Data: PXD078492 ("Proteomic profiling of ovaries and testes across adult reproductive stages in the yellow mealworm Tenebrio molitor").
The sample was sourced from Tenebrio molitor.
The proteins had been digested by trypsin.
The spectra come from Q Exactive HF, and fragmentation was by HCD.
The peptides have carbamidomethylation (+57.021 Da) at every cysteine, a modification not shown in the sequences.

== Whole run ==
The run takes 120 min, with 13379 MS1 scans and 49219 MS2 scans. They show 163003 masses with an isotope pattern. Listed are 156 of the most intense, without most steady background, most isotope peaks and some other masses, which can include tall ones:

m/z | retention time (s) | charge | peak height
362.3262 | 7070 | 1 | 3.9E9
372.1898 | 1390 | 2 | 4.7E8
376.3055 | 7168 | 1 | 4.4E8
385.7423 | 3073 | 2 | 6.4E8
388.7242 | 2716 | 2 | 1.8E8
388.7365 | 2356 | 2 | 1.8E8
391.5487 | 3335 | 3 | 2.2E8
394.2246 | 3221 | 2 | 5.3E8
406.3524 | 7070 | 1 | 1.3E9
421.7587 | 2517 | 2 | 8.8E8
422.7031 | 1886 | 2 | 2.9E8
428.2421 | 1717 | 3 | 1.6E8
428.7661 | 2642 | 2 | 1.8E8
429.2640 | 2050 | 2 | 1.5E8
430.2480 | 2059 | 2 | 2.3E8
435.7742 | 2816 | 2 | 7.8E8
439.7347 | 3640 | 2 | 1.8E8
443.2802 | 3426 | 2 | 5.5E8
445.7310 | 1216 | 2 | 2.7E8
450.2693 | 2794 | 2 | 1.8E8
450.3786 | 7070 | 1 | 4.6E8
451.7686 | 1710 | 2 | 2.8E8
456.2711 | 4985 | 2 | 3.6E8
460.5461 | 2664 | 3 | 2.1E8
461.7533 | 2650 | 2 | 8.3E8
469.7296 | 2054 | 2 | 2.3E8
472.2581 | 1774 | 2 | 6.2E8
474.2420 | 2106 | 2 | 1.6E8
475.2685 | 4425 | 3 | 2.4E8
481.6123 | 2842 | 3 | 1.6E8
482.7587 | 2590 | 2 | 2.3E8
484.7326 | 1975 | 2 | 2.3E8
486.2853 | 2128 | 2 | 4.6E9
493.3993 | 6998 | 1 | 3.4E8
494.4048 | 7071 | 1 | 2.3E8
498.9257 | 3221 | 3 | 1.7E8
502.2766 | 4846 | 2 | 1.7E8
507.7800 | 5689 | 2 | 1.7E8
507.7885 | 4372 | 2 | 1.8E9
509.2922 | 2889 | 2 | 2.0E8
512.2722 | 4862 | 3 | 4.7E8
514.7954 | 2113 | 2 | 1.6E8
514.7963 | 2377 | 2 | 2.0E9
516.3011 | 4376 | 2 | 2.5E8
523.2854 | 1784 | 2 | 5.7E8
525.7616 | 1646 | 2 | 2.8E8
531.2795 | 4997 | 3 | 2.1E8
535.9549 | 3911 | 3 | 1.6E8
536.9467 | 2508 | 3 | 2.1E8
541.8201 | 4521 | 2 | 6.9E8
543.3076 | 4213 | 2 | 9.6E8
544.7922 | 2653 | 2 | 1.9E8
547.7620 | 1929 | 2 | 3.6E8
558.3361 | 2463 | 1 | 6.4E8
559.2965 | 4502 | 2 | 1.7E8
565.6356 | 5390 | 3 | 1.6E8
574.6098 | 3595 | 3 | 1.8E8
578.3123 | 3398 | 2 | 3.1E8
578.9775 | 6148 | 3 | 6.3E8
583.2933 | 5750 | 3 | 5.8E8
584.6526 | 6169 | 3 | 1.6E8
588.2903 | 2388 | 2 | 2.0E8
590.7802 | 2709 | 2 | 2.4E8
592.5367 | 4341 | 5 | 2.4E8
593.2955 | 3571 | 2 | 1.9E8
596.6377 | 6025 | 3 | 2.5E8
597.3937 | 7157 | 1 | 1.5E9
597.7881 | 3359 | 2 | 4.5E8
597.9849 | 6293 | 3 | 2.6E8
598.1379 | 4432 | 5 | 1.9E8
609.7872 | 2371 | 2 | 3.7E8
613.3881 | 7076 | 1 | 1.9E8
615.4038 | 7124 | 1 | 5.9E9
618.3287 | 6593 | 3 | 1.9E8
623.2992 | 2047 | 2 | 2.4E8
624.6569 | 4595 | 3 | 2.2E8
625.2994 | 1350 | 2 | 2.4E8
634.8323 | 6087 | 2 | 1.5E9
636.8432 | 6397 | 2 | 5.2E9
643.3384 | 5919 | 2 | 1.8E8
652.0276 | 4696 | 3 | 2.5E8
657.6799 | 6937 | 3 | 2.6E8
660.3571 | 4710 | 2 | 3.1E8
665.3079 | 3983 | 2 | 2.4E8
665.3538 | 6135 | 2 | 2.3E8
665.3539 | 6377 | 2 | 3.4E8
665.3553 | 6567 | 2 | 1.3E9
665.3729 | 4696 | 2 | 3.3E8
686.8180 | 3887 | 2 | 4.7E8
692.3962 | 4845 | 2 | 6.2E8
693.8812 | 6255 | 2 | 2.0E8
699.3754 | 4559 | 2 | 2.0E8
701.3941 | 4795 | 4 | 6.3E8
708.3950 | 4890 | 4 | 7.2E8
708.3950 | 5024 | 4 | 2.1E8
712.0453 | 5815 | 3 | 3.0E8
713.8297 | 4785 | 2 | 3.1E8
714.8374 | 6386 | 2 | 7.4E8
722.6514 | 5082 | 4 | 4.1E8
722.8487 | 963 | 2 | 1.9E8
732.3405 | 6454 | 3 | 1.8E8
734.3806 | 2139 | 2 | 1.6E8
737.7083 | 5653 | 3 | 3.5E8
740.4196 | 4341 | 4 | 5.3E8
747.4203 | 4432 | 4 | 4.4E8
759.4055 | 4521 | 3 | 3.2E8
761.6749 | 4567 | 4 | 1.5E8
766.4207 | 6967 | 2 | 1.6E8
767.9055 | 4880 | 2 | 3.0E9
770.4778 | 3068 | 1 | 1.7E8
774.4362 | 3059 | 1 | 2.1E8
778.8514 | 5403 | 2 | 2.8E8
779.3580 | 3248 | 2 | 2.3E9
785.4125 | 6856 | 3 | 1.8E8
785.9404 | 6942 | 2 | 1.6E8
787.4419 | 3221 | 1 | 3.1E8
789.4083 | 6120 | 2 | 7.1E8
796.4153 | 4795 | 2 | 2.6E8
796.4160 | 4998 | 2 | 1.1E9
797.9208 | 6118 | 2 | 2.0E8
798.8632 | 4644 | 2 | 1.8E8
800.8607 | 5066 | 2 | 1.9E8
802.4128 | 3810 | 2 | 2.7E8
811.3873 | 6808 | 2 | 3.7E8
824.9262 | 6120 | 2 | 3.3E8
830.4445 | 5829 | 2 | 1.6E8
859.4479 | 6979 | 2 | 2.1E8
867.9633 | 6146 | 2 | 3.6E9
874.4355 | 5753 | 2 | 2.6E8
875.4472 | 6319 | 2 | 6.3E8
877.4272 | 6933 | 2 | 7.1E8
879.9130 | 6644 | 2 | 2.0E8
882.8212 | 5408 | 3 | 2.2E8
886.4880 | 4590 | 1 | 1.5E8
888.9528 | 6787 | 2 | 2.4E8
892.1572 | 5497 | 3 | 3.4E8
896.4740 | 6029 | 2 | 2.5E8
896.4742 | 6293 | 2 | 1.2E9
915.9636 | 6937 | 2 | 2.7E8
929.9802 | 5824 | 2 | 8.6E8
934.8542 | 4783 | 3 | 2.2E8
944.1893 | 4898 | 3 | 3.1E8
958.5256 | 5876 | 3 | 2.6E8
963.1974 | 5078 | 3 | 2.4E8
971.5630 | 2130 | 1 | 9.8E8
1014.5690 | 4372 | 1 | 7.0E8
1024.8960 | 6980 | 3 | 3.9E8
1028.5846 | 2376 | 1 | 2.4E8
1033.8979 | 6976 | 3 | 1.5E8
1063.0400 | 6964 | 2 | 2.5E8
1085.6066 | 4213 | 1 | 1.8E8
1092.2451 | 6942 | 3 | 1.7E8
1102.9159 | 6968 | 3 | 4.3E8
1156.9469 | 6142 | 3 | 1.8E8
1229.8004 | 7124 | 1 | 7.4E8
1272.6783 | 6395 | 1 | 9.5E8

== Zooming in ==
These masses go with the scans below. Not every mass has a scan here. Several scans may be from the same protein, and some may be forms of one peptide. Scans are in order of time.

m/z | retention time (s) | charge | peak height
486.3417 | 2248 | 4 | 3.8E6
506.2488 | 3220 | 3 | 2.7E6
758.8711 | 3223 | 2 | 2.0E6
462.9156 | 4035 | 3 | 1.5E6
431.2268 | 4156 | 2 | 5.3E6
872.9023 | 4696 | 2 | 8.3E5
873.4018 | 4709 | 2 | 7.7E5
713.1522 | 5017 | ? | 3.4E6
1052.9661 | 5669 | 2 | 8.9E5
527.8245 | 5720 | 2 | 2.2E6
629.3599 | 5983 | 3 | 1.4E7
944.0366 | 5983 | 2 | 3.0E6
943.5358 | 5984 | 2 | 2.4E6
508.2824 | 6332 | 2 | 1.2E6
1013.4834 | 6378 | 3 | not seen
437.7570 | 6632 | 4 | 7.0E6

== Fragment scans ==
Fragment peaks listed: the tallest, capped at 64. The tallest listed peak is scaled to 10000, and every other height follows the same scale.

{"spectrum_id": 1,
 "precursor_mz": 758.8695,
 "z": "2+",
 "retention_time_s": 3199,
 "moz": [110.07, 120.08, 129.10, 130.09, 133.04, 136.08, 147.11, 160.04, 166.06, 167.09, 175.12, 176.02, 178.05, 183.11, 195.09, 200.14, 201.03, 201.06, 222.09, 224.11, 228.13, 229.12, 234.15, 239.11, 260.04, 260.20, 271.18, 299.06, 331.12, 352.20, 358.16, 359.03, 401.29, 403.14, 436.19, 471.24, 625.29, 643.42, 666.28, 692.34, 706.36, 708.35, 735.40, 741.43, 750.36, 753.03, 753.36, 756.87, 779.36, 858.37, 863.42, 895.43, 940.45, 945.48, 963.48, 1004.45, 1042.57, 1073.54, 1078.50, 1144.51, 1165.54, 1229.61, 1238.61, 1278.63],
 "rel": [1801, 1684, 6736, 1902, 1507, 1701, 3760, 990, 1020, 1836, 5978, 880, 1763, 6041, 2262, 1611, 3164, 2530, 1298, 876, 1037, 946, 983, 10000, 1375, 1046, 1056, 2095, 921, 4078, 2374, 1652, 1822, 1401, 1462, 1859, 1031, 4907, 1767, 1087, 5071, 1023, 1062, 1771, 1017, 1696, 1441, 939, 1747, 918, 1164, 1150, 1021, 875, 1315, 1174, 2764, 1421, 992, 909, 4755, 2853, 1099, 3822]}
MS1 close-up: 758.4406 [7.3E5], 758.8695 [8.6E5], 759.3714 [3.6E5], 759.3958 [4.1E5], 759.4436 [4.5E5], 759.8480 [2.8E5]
Interpreted peaks: 147.11 = y1 +K | 436.19 = y3 +CE | 666.28 = y5 +TE | 779.36 = y6 +L | 963.48 = y8 +AL | 1078.50 = y9 +D | 1165.54 = y10 +S | 1278.63 = y11 +I | 708.35 = y12^2 +H | 239.11 = b2 +TH | 352.20 = b3 +I | 625.29 = b6 +SDA | 129.10 = y1-18 | 130.09 = y1-17 | 945.48 = y8-18 | 750.36 = parent-17^2 | 110.07 = immonium H | 133.04 = immonium C(cam)
Best candidate: THISDALLTECEK - almost certain, 99%

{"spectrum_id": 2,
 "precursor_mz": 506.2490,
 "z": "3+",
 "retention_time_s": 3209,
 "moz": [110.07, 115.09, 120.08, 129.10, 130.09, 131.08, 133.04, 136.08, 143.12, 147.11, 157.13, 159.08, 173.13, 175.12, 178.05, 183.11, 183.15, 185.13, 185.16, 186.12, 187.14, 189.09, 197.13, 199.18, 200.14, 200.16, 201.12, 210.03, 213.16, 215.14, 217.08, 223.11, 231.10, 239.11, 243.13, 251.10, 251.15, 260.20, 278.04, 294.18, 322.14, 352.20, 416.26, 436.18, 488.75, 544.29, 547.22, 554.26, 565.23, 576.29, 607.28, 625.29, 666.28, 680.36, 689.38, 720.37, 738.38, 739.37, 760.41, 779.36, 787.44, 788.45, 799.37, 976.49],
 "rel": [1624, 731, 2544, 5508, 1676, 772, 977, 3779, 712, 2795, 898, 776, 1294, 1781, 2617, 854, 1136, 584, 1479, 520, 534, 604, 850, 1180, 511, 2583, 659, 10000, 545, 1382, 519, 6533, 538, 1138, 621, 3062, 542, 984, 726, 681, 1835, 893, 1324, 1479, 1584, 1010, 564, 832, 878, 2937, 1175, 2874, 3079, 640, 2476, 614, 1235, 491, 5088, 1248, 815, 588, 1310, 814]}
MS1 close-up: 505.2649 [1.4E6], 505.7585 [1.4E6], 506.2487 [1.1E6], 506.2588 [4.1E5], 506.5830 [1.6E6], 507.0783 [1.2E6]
The same neutral mass as scan 1, at another charge and at about the same time. The peaks in common include that scan's b2, b3, b6, y1, y3, y5 and y6.
Interpreted peaks: 147.11 = y1 +K | 436.18 = y3 +CE | 565.23 = y4 +E | 666.28 = y5 +T | 779.36 = y6 +L | 239.11 = b2 +TH | 352.20 = b3 +I | 554.26 = b5 +SD | 625.29 = b6 +A | 738.38 = b7 +L | 129.10 = y1-18 | 130.09 = y1-17 | 547.22 = y4-18 | 607.28 = b6-18 | 720.37 = b7-18 | 110.07 = immonium H | 133.04 = immonium C(cam)
Best candidate: THISDALLTECEK - almost certain, 99%

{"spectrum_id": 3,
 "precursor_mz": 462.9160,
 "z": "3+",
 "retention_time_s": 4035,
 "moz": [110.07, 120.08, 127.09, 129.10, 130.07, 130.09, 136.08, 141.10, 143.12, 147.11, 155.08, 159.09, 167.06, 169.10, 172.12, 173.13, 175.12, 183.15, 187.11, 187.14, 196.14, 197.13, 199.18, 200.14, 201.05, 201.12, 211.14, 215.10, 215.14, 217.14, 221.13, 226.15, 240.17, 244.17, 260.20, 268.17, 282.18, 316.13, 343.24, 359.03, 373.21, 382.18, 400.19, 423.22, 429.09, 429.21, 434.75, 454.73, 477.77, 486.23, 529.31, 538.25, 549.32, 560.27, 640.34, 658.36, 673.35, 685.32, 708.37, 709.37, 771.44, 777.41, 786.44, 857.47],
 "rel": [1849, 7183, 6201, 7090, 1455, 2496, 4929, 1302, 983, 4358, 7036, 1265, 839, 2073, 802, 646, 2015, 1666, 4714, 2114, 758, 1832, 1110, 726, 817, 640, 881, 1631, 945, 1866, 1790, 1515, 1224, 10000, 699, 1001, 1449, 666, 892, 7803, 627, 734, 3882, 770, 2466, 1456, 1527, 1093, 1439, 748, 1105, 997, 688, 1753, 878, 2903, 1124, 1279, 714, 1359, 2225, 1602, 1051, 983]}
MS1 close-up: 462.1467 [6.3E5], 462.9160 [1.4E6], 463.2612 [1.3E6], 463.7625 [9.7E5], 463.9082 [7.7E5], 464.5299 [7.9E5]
Interpreted peaks: 147.11 = y1 +K | 777.41 = y7 | 400.19 = b3 +ERN | 129.10 = y1-18 | 130.09 = y1-17 | 382.18 = b3-18 | 120.08 = immonium F
Best candidate: ERNPLPDSALFK - less likely, 35%
Likely interfering peptide: GPIEWVPK [z=2] - 155.08 = b2 | 244.17 = y2 | 268.17 = b3 | 343.24 = y3 | 529.31 = y4 | 658.36 = y5 | 771.44 = y6

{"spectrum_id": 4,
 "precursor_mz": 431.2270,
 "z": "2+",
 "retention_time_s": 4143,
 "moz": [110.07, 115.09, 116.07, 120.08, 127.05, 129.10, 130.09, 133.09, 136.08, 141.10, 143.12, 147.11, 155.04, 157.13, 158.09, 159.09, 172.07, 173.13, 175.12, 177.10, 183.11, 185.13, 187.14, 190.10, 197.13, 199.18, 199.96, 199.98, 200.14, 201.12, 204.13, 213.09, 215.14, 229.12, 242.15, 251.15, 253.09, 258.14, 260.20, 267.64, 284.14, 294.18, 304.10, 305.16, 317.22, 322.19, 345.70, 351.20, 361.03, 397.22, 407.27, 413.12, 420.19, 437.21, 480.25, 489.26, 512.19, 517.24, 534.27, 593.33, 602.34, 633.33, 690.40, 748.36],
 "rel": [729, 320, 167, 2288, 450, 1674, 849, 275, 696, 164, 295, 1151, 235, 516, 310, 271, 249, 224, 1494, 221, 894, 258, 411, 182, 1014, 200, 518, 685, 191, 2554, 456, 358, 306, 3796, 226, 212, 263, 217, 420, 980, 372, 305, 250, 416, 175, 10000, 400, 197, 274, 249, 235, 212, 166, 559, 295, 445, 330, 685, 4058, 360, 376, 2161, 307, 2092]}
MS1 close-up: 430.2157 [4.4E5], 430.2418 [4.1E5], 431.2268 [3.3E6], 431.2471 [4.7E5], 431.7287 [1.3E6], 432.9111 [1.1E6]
Interpreted peaks: 175.12 = y1 +R | 322.19 = y2 +F | 437.21 = y3 +D | 534.27 = y4 +P | 267.64 = y4^2 | 633.33 = y5 +V | 748.36 = y6 +D | 229.12 = b2 +ID | 158.09 = y1-17 | 305.16 = y2-17 | 420.19 = y3-17 | 517.24 = y4-17 | 201.12 = a2 | 197.13 = int VP | 213.09 = int PD | 120.08 = immonium F
Best candidate: IDVPDFR - almost certain, 99%

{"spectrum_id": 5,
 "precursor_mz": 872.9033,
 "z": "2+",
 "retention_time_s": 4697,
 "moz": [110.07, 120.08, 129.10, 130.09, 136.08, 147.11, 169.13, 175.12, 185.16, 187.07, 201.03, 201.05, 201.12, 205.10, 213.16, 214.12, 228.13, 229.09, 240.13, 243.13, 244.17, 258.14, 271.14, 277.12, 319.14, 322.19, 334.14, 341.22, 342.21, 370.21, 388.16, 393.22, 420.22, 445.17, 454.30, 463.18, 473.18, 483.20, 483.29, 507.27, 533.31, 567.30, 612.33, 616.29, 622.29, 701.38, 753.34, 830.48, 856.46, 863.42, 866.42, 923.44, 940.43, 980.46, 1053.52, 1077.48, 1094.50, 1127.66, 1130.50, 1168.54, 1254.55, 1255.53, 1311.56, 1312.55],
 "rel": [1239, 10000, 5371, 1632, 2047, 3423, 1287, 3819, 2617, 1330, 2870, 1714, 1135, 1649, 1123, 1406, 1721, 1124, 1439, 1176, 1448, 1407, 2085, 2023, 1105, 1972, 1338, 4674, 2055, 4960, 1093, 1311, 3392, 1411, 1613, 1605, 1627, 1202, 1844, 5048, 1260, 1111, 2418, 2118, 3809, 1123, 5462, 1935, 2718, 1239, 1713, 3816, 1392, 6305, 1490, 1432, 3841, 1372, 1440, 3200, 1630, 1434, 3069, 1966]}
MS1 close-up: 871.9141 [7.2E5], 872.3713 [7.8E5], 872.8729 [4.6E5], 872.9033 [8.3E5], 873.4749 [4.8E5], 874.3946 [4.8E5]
Interpreted peaks: 147.11 = y1 +K | 940.43 = y7 | 1053.52 = y8 +I | 1168.54 = y9 +D | 187.07 = b2 +EG | 334.14 = b3 +F | 463.18 = b4 +E | 129.10 = y1-18 | 130.09 = y1-17 | 258.14 = y2-18 | 445.17 = b4-18 | 120.08 = immonium F | 136.08 = immonium Y
Best candidate: EGFEIDIEDEKYEK isolated at M+1 - almost certain, 99%

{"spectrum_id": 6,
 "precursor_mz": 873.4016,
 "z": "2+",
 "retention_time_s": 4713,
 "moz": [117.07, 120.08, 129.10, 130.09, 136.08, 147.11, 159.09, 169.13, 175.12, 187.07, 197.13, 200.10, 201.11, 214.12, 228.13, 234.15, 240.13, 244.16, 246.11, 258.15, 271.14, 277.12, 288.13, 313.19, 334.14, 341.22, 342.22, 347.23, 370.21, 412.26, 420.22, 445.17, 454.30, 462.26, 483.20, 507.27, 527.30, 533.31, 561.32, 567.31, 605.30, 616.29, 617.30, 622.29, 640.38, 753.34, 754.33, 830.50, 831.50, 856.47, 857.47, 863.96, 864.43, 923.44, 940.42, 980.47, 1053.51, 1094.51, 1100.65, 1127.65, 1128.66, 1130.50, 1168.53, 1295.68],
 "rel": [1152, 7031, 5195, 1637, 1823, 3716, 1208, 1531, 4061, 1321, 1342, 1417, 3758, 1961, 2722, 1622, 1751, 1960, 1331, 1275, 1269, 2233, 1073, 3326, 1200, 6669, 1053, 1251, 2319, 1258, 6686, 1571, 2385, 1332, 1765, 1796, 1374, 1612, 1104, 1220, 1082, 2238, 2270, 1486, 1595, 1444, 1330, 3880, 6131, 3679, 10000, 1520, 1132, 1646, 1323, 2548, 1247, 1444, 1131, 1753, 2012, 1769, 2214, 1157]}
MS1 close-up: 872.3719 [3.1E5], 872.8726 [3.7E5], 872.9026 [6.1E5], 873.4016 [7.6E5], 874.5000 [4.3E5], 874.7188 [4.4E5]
Interpreted peaks: 147.11 = y1 +K | 567.31 = y4 +KYE | 940.42 = y7 +EDE | 1053.51 = y8 +I | 1168.53 = y9 +D | 187.07 = b2 +EG | 334.14 = b3 +F | 129.10 = y1-18 | 130.09 = y1-17 | 258.15 = y2-18 | 445.17 = b4-18 | 120.08 = immonium F | 136.08 = immonium Y
Best candidate: EGFEIDIEDEKYEK isolated at M+2 - highly likely, 90%

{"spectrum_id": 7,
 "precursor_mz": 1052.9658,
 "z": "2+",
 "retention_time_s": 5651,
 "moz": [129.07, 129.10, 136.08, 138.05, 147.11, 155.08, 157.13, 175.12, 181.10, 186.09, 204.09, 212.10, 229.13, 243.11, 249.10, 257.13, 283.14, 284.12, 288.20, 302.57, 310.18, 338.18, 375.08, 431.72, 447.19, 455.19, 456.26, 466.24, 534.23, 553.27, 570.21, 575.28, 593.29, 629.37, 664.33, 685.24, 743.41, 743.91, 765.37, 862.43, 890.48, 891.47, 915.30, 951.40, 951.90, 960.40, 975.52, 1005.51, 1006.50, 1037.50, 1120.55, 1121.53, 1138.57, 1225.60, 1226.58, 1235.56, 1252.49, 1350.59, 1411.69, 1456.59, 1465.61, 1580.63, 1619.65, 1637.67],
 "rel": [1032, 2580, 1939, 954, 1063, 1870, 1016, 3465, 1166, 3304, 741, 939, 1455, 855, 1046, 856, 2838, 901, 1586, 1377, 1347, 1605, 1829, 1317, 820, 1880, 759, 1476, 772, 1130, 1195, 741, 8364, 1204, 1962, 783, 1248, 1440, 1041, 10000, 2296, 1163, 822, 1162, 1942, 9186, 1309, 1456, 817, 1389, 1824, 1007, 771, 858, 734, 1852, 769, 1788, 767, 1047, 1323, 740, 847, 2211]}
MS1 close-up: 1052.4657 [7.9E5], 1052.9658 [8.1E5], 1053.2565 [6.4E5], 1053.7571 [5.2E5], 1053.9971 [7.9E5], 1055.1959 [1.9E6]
Interpreted peaks: 175.12 = y1 +R | 288.20 = y2 +I | 629.37 = y5 +NNI | 890.48 = y7 +NF | 1005.51 = y8 +D | 1120.55 = y9 +D | 1235.56 = y10 +D | 1350.59 = y11 +D | 1465.61 = y12 +D | 1580.63 = y13 +D | 1637.67 = y14 +G | 960.40 = y17^2 +PGQ | 1619.65 = y14-18 | 951.40 = y17-18^2 | 951.90 = y17-17^2 | 157.13 = a2 | 243.11 = int GQG | 283.14 = int PGQ | 455.19 = int PGQGD | 570.21 = int PGQGDD
Best candidate: ALPGQGDDDDDDNFNNIIR isolated at M+1 - almost certain, 99%

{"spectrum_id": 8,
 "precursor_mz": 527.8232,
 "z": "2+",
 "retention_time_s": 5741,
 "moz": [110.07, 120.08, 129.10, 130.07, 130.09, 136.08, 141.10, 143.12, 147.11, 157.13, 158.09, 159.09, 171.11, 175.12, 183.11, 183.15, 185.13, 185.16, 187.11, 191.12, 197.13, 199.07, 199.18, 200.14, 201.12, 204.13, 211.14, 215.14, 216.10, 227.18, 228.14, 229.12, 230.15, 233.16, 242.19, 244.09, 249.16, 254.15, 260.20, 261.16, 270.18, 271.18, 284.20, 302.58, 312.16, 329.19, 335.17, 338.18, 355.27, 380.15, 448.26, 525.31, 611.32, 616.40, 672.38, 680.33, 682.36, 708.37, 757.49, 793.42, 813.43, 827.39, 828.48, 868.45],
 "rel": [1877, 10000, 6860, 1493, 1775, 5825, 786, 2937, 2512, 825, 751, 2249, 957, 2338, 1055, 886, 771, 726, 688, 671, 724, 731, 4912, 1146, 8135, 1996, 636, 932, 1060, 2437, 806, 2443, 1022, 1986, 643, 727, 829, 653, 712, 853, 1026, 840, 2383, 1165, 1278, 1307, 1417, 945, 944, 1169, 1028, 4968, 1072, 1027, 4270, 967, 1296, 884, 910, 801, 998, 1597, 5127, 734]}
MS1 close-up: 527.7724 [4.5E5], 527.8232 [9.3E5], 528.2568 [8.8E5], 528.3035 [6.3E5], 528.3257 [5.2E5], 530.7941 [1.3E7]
Interpreted peaks: no assignments
Best candidate: no reliable match

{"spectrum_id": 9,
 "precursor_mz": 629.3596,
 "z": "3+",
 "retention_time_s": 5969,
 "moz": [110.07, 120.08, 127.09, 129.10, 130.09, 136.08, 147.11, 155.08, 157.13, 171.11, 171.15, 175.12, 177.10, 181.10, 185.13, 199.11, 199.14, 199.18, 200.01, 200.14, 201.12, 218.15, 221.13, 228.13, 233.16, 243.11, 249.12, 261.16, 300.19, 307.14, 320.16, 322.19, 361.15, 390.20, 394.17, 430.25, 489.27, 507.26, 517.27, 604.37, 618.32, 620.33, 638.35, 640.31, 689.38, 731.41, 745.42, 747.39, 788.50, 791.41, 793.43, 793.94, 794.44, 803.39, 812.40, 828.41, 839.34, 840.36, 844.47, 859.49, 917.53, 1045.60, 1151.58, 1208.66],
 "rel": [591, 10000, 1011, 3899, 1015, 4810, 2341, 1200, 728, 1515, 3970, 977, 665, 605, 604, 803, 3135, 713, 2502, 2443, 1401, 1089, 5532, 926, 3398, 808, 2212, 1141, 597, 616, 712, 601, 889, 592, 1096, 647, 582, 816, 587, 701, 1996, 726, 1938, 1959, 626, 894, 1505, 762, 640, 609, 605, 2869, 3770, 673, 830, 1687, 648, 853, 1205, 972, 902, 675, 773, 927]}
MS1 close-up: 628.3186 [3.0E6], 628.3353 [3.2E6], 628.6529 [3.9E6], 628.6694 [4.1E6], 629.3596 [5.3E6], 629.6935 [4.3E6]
Interpreted peaks: 147.11 = y1 +K | 218.15 = y2 +A | 638.35 = y6 | 794.44 = y8 +GV | 1151.58 = y11 +DLE | 745.42 = y14^2 +PLK | 793.94 = y15^2 +P | 844.47 = y16^2 +T | 199.14 = b2 +VV | 300.19 = b3 +T | 129.10 = y1-18 | 130.09 = y1-17 | 200.14 = y2-18 | 201.12 = y2-17 | 620.33 = y6-18 | 171.15 = a2 | 136.08 = immonium Y
Best candidate: VVTPPLKDLEGVGSYIAK - highly likely, 90%

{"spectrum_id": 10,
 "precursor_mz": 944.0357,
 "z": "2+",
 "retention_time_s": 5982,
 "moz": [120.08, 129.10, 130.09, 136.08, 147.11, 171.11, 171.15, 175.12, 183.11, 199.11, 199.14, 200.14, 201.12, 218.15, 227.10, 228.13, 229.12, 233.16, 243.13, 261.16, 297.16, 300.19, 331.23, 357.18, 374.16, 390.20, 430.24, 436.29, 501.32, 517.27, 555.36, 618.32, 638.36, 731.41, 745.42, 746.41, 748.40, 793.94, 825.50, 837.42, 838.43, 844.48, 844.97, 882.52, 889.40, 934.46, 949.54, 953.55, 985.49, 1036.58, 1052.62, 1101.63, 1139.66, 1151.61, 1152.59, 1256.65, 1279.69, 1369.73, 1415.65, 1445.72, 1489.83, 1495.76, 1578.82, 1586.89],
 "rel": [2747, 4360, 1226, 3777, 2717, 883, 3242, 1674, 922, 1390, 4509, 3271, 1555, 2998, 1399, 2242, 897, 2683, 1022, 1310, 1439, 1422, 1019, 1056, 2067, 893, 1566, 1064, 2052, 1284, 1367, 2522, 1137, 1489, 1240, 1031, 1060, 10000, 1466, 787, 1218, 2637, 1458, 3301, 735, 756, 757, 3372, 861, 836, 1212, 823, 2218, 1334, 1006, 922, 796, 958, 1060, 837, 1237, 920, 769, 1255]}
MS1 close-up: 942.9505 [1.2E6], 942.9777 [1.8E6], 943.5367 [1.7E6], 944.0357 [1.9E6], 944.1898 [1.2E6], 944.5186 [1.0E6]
Interpreted peaks: 147.11 = y1 +K | 218.15 = y2 +A | 331.23 = y3 +I | 638.36 = y6 +GSY | 1036.58 = y10 | 1151.61 = y11 +D | 1279.69 = y12 +K | 1489.83 = y14 +PL | 745.42 = y14^2 | 1586.89 = y15 +P | 793.94 = y15^2 | 844.48 = y16^2 +T | 199.14 = b2 +VV | 300.19 = b3 +T | 129.10 = y1-18 | 130.09 = y1-17 | 200.14 = y2-18 | 201.12 = y2-17 | 171.15 = a2 | 436.29 = int PPLK | 136.08 = immonium Y
Best candidate: VVTPPLKDLEGVGSYIAK isolated at M+1 - almost certain, 99%

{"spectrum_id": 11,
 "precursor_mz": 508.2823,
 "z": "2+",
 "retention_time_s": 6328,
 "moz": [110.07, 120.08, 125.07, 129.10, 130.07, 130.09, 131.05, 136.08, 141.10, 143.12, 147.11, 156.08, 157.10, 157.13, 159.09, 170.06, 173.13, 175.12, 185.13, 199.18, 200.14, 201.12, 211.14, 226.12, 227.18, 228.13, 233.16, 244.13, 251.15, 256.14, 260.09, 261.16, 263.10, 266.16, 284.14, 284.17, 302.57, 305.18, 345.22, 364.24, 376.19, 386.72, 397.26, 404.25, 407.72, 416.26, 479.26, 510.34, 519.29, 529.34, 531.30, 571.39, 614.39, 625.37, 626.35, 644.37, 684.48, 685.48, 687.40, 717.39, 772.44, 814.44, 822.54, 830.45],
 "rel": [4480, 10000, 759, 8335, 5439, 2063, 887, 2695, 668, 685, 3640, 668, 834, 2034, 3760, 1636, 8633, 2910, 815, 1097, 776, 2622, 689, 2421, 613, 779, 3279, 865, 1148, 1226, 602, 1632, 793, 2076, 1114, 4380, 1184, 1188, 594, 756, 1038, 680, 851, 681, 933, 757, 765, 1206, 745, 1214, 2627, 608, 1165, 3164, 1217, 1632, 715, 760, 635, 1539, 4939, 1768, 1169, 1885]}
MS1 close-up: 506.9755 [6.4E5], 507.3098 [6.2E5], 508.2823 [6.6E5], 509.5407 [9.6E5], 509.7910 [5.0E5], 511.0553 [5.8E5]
Interpreted peaks: 147.11 = y1 +K | 284.17 = y2 +H | 397.26 = y3 +I | 510.34 = y4 +L | 625.37 = y5 +D | 772.44 = y6 +F | 386.72 = y6^2 | 131.05 = b1 +(+43.01)-S | 244.13 = b2 +L | 129.10 = y1-18 | 130.09 = y1-17 | 266.16 = y2-18 | 226.12 = b2-18 | 364.24 = int LIH | 376.19 = int LFD | 479.26 = int DLIH | 110.07 = immonium H | 120.08 = immonium F
Best candidate: (+43.01)-SLFDLIHK - highly likely, 90%

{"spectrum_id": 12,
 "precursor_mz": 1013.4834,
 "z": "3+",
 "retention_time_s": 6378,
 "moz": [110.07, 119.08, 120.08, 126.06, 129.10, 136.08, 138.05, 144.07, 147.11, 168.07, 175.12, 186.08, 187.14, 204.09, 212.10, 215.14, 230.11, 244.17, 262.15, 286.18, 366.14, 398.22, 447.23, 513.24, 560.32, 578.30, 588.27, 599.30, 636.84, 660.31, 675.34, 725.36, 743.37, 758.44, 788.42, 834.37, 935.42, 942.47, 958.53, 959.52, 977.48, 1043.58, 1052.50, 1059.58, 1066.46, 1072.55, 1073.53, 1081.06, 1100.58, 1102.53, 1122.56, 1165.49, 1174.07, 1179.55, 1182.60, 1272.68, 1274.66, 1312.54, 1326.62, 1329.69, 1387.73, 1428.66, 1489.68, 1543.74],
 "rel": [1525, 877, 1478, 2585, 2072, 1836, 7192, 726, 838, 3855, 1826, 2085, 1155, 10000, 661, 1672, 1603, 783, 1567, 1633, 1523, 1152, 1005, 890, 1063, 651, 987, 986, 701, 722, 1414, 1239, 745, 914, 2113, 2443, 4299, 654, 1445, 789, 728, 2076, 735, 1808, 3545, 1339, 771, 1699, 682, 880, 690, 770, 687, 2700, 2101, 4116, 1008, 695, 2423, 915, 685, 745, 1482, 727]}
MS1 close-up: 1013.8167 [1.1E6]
Interpreted peaks: 175.12 = y1 +R | 447.23 = y4 +TGN | 560.32 = y5 +I | 675.34 = y6 +D | 788.42 = y7 +I | 958.53 = y9 +GI | 1059.58 = y10 +T | 398.22 = b3 +FIH | 513.24 = b4 +D | 660.31 = b5 +F | 1102.53 = b9 | 942.47 = y17-17^2 | 138.05 = ox HexNAc fragment | 144.07 = ox HexNAc fragment | 168.07 = ox HexNAc-2H2O | 186.08 = ox HexNAc-H2O | 204.09 = ox HexNAc | 366.14 = ox HexHexNAc | 1081.06 = Y0^2 | 1182.60 = Y1^2 | 187.14 = int IT-28 | 215.14 = int IT | 110.07 = immonium H | 120.08 = immonium F
Best candidate: FIHDFNTNITGIIDITGNR, glycosylated (about 876 Da of glycan, composition uncertain), taking the precursor as the M+1 isotope peak - highly likely, 90%

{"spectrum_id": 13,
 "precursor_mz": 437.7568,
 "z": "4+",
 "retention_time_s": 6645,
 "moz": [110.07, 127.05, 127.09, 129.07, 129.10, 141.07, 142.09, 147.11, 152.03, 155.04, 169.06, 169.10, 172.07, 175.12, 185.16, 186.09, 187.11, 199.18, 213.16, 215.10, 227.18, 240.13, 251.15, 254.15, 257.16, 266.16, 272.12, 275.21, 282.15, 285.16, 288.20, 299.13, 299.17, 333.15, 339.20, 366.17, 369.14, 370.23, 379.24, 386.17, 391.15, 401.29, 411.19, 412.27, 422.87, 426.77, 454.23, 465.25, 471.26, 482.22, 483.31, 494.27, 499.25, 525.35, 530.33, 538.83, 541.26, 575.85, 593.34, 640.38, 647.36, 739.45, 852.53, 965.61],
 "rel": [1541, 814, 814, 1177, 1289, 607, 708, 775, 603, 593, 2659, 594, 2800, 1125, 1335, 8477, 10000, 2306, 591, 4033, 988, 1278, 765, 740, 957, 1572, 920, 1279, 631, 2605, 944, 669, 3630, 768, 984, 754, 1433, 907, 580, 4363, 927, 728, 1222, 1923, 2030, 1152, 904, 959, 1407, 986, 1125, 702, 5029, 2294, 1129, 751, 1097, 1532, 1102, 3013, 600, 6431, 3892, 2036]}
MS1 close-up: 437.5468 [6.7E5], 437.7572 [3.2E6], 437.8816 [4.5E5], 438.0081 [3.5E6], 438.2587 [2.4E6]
Interpreted peaks: no assignments
Best candidate: no confident match

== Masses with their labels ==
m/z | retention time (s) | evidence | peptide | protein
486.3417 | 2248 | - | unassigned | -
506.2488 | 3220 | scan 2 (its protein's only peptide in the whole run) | THISDALLTECEK | Chemosensory protein CSP6 mRNA (A0A0C5D652) (rests on one peptide)
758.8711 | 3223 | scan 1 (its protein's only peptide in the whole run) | THISDALLTECEK | Chemosensory protein CSP6 mRNA (A0A0C5D652) (rests on one peptide)
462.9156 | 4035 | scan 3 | ERNPLPDSALFK (only a guess) | Integral membrane protein 2 (A0A8J6HLY7), if the peptide is right
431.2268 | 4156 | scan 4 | IDVPDFR | Integral membrane protein 2 (A0A8J6HLY7)
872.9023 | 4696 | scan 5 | EGFEIDIEDEKYEK isolated at M+1 | Integral membrane protein 2 (A0A8J6HLY7)
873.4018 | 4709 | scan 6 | EGFEIDIEDEKYEK isolated at M+2 | Integral membrane protein 2 (A0A8J6HLY7)
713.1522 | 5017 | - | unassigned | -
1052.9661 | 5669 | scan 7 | ALPGQGDDDDDDNFNNIIR isolated at M+1 | Integral membrane protein 2 (A0A8J6HLY7)
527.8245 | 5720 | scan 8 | unassigned | -
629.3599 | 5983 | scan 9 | VVTPPLKDLEGVGSYIAK | Integral membrane protein 2 (A0A8J6HLY7)
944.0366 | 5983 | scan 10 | VVTPPLKDLEGVGSYIAK isolated at M+1 | Integral membrane protein 2 (A0A8J6HLY7)
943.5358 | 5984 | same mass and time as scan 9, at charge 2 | VVTPPLKDLEGVGSYIAK | Integral membrane protein 2 (A0A8J6HLY7)
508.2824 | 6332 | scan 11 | (+43.01)-SLFDLIHK | Integral membrane protein 2 (A0A8J6HLY7)
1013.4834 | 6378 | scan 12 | FIHDFNTNITGIIDITGNR with an N-glycan of about 876 Da, composition not settled, taking the precursor as the M+1 isotope peak | Integral membrane protein 2 (A0A8J6HLY7)
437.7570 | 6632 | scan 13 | unassigned | -

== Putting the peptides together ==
- Scans 4, 5, 6, 7, 9, 10, 11 and 12: 6 peptides of Integral membrane protein 2 (GEV33_005696, A0A8J6HLY7). These scans cover residues 105-123, 128-148, 155-173, 189-196 and 215-232 of its 291 residues. Scan 3 may belong here too.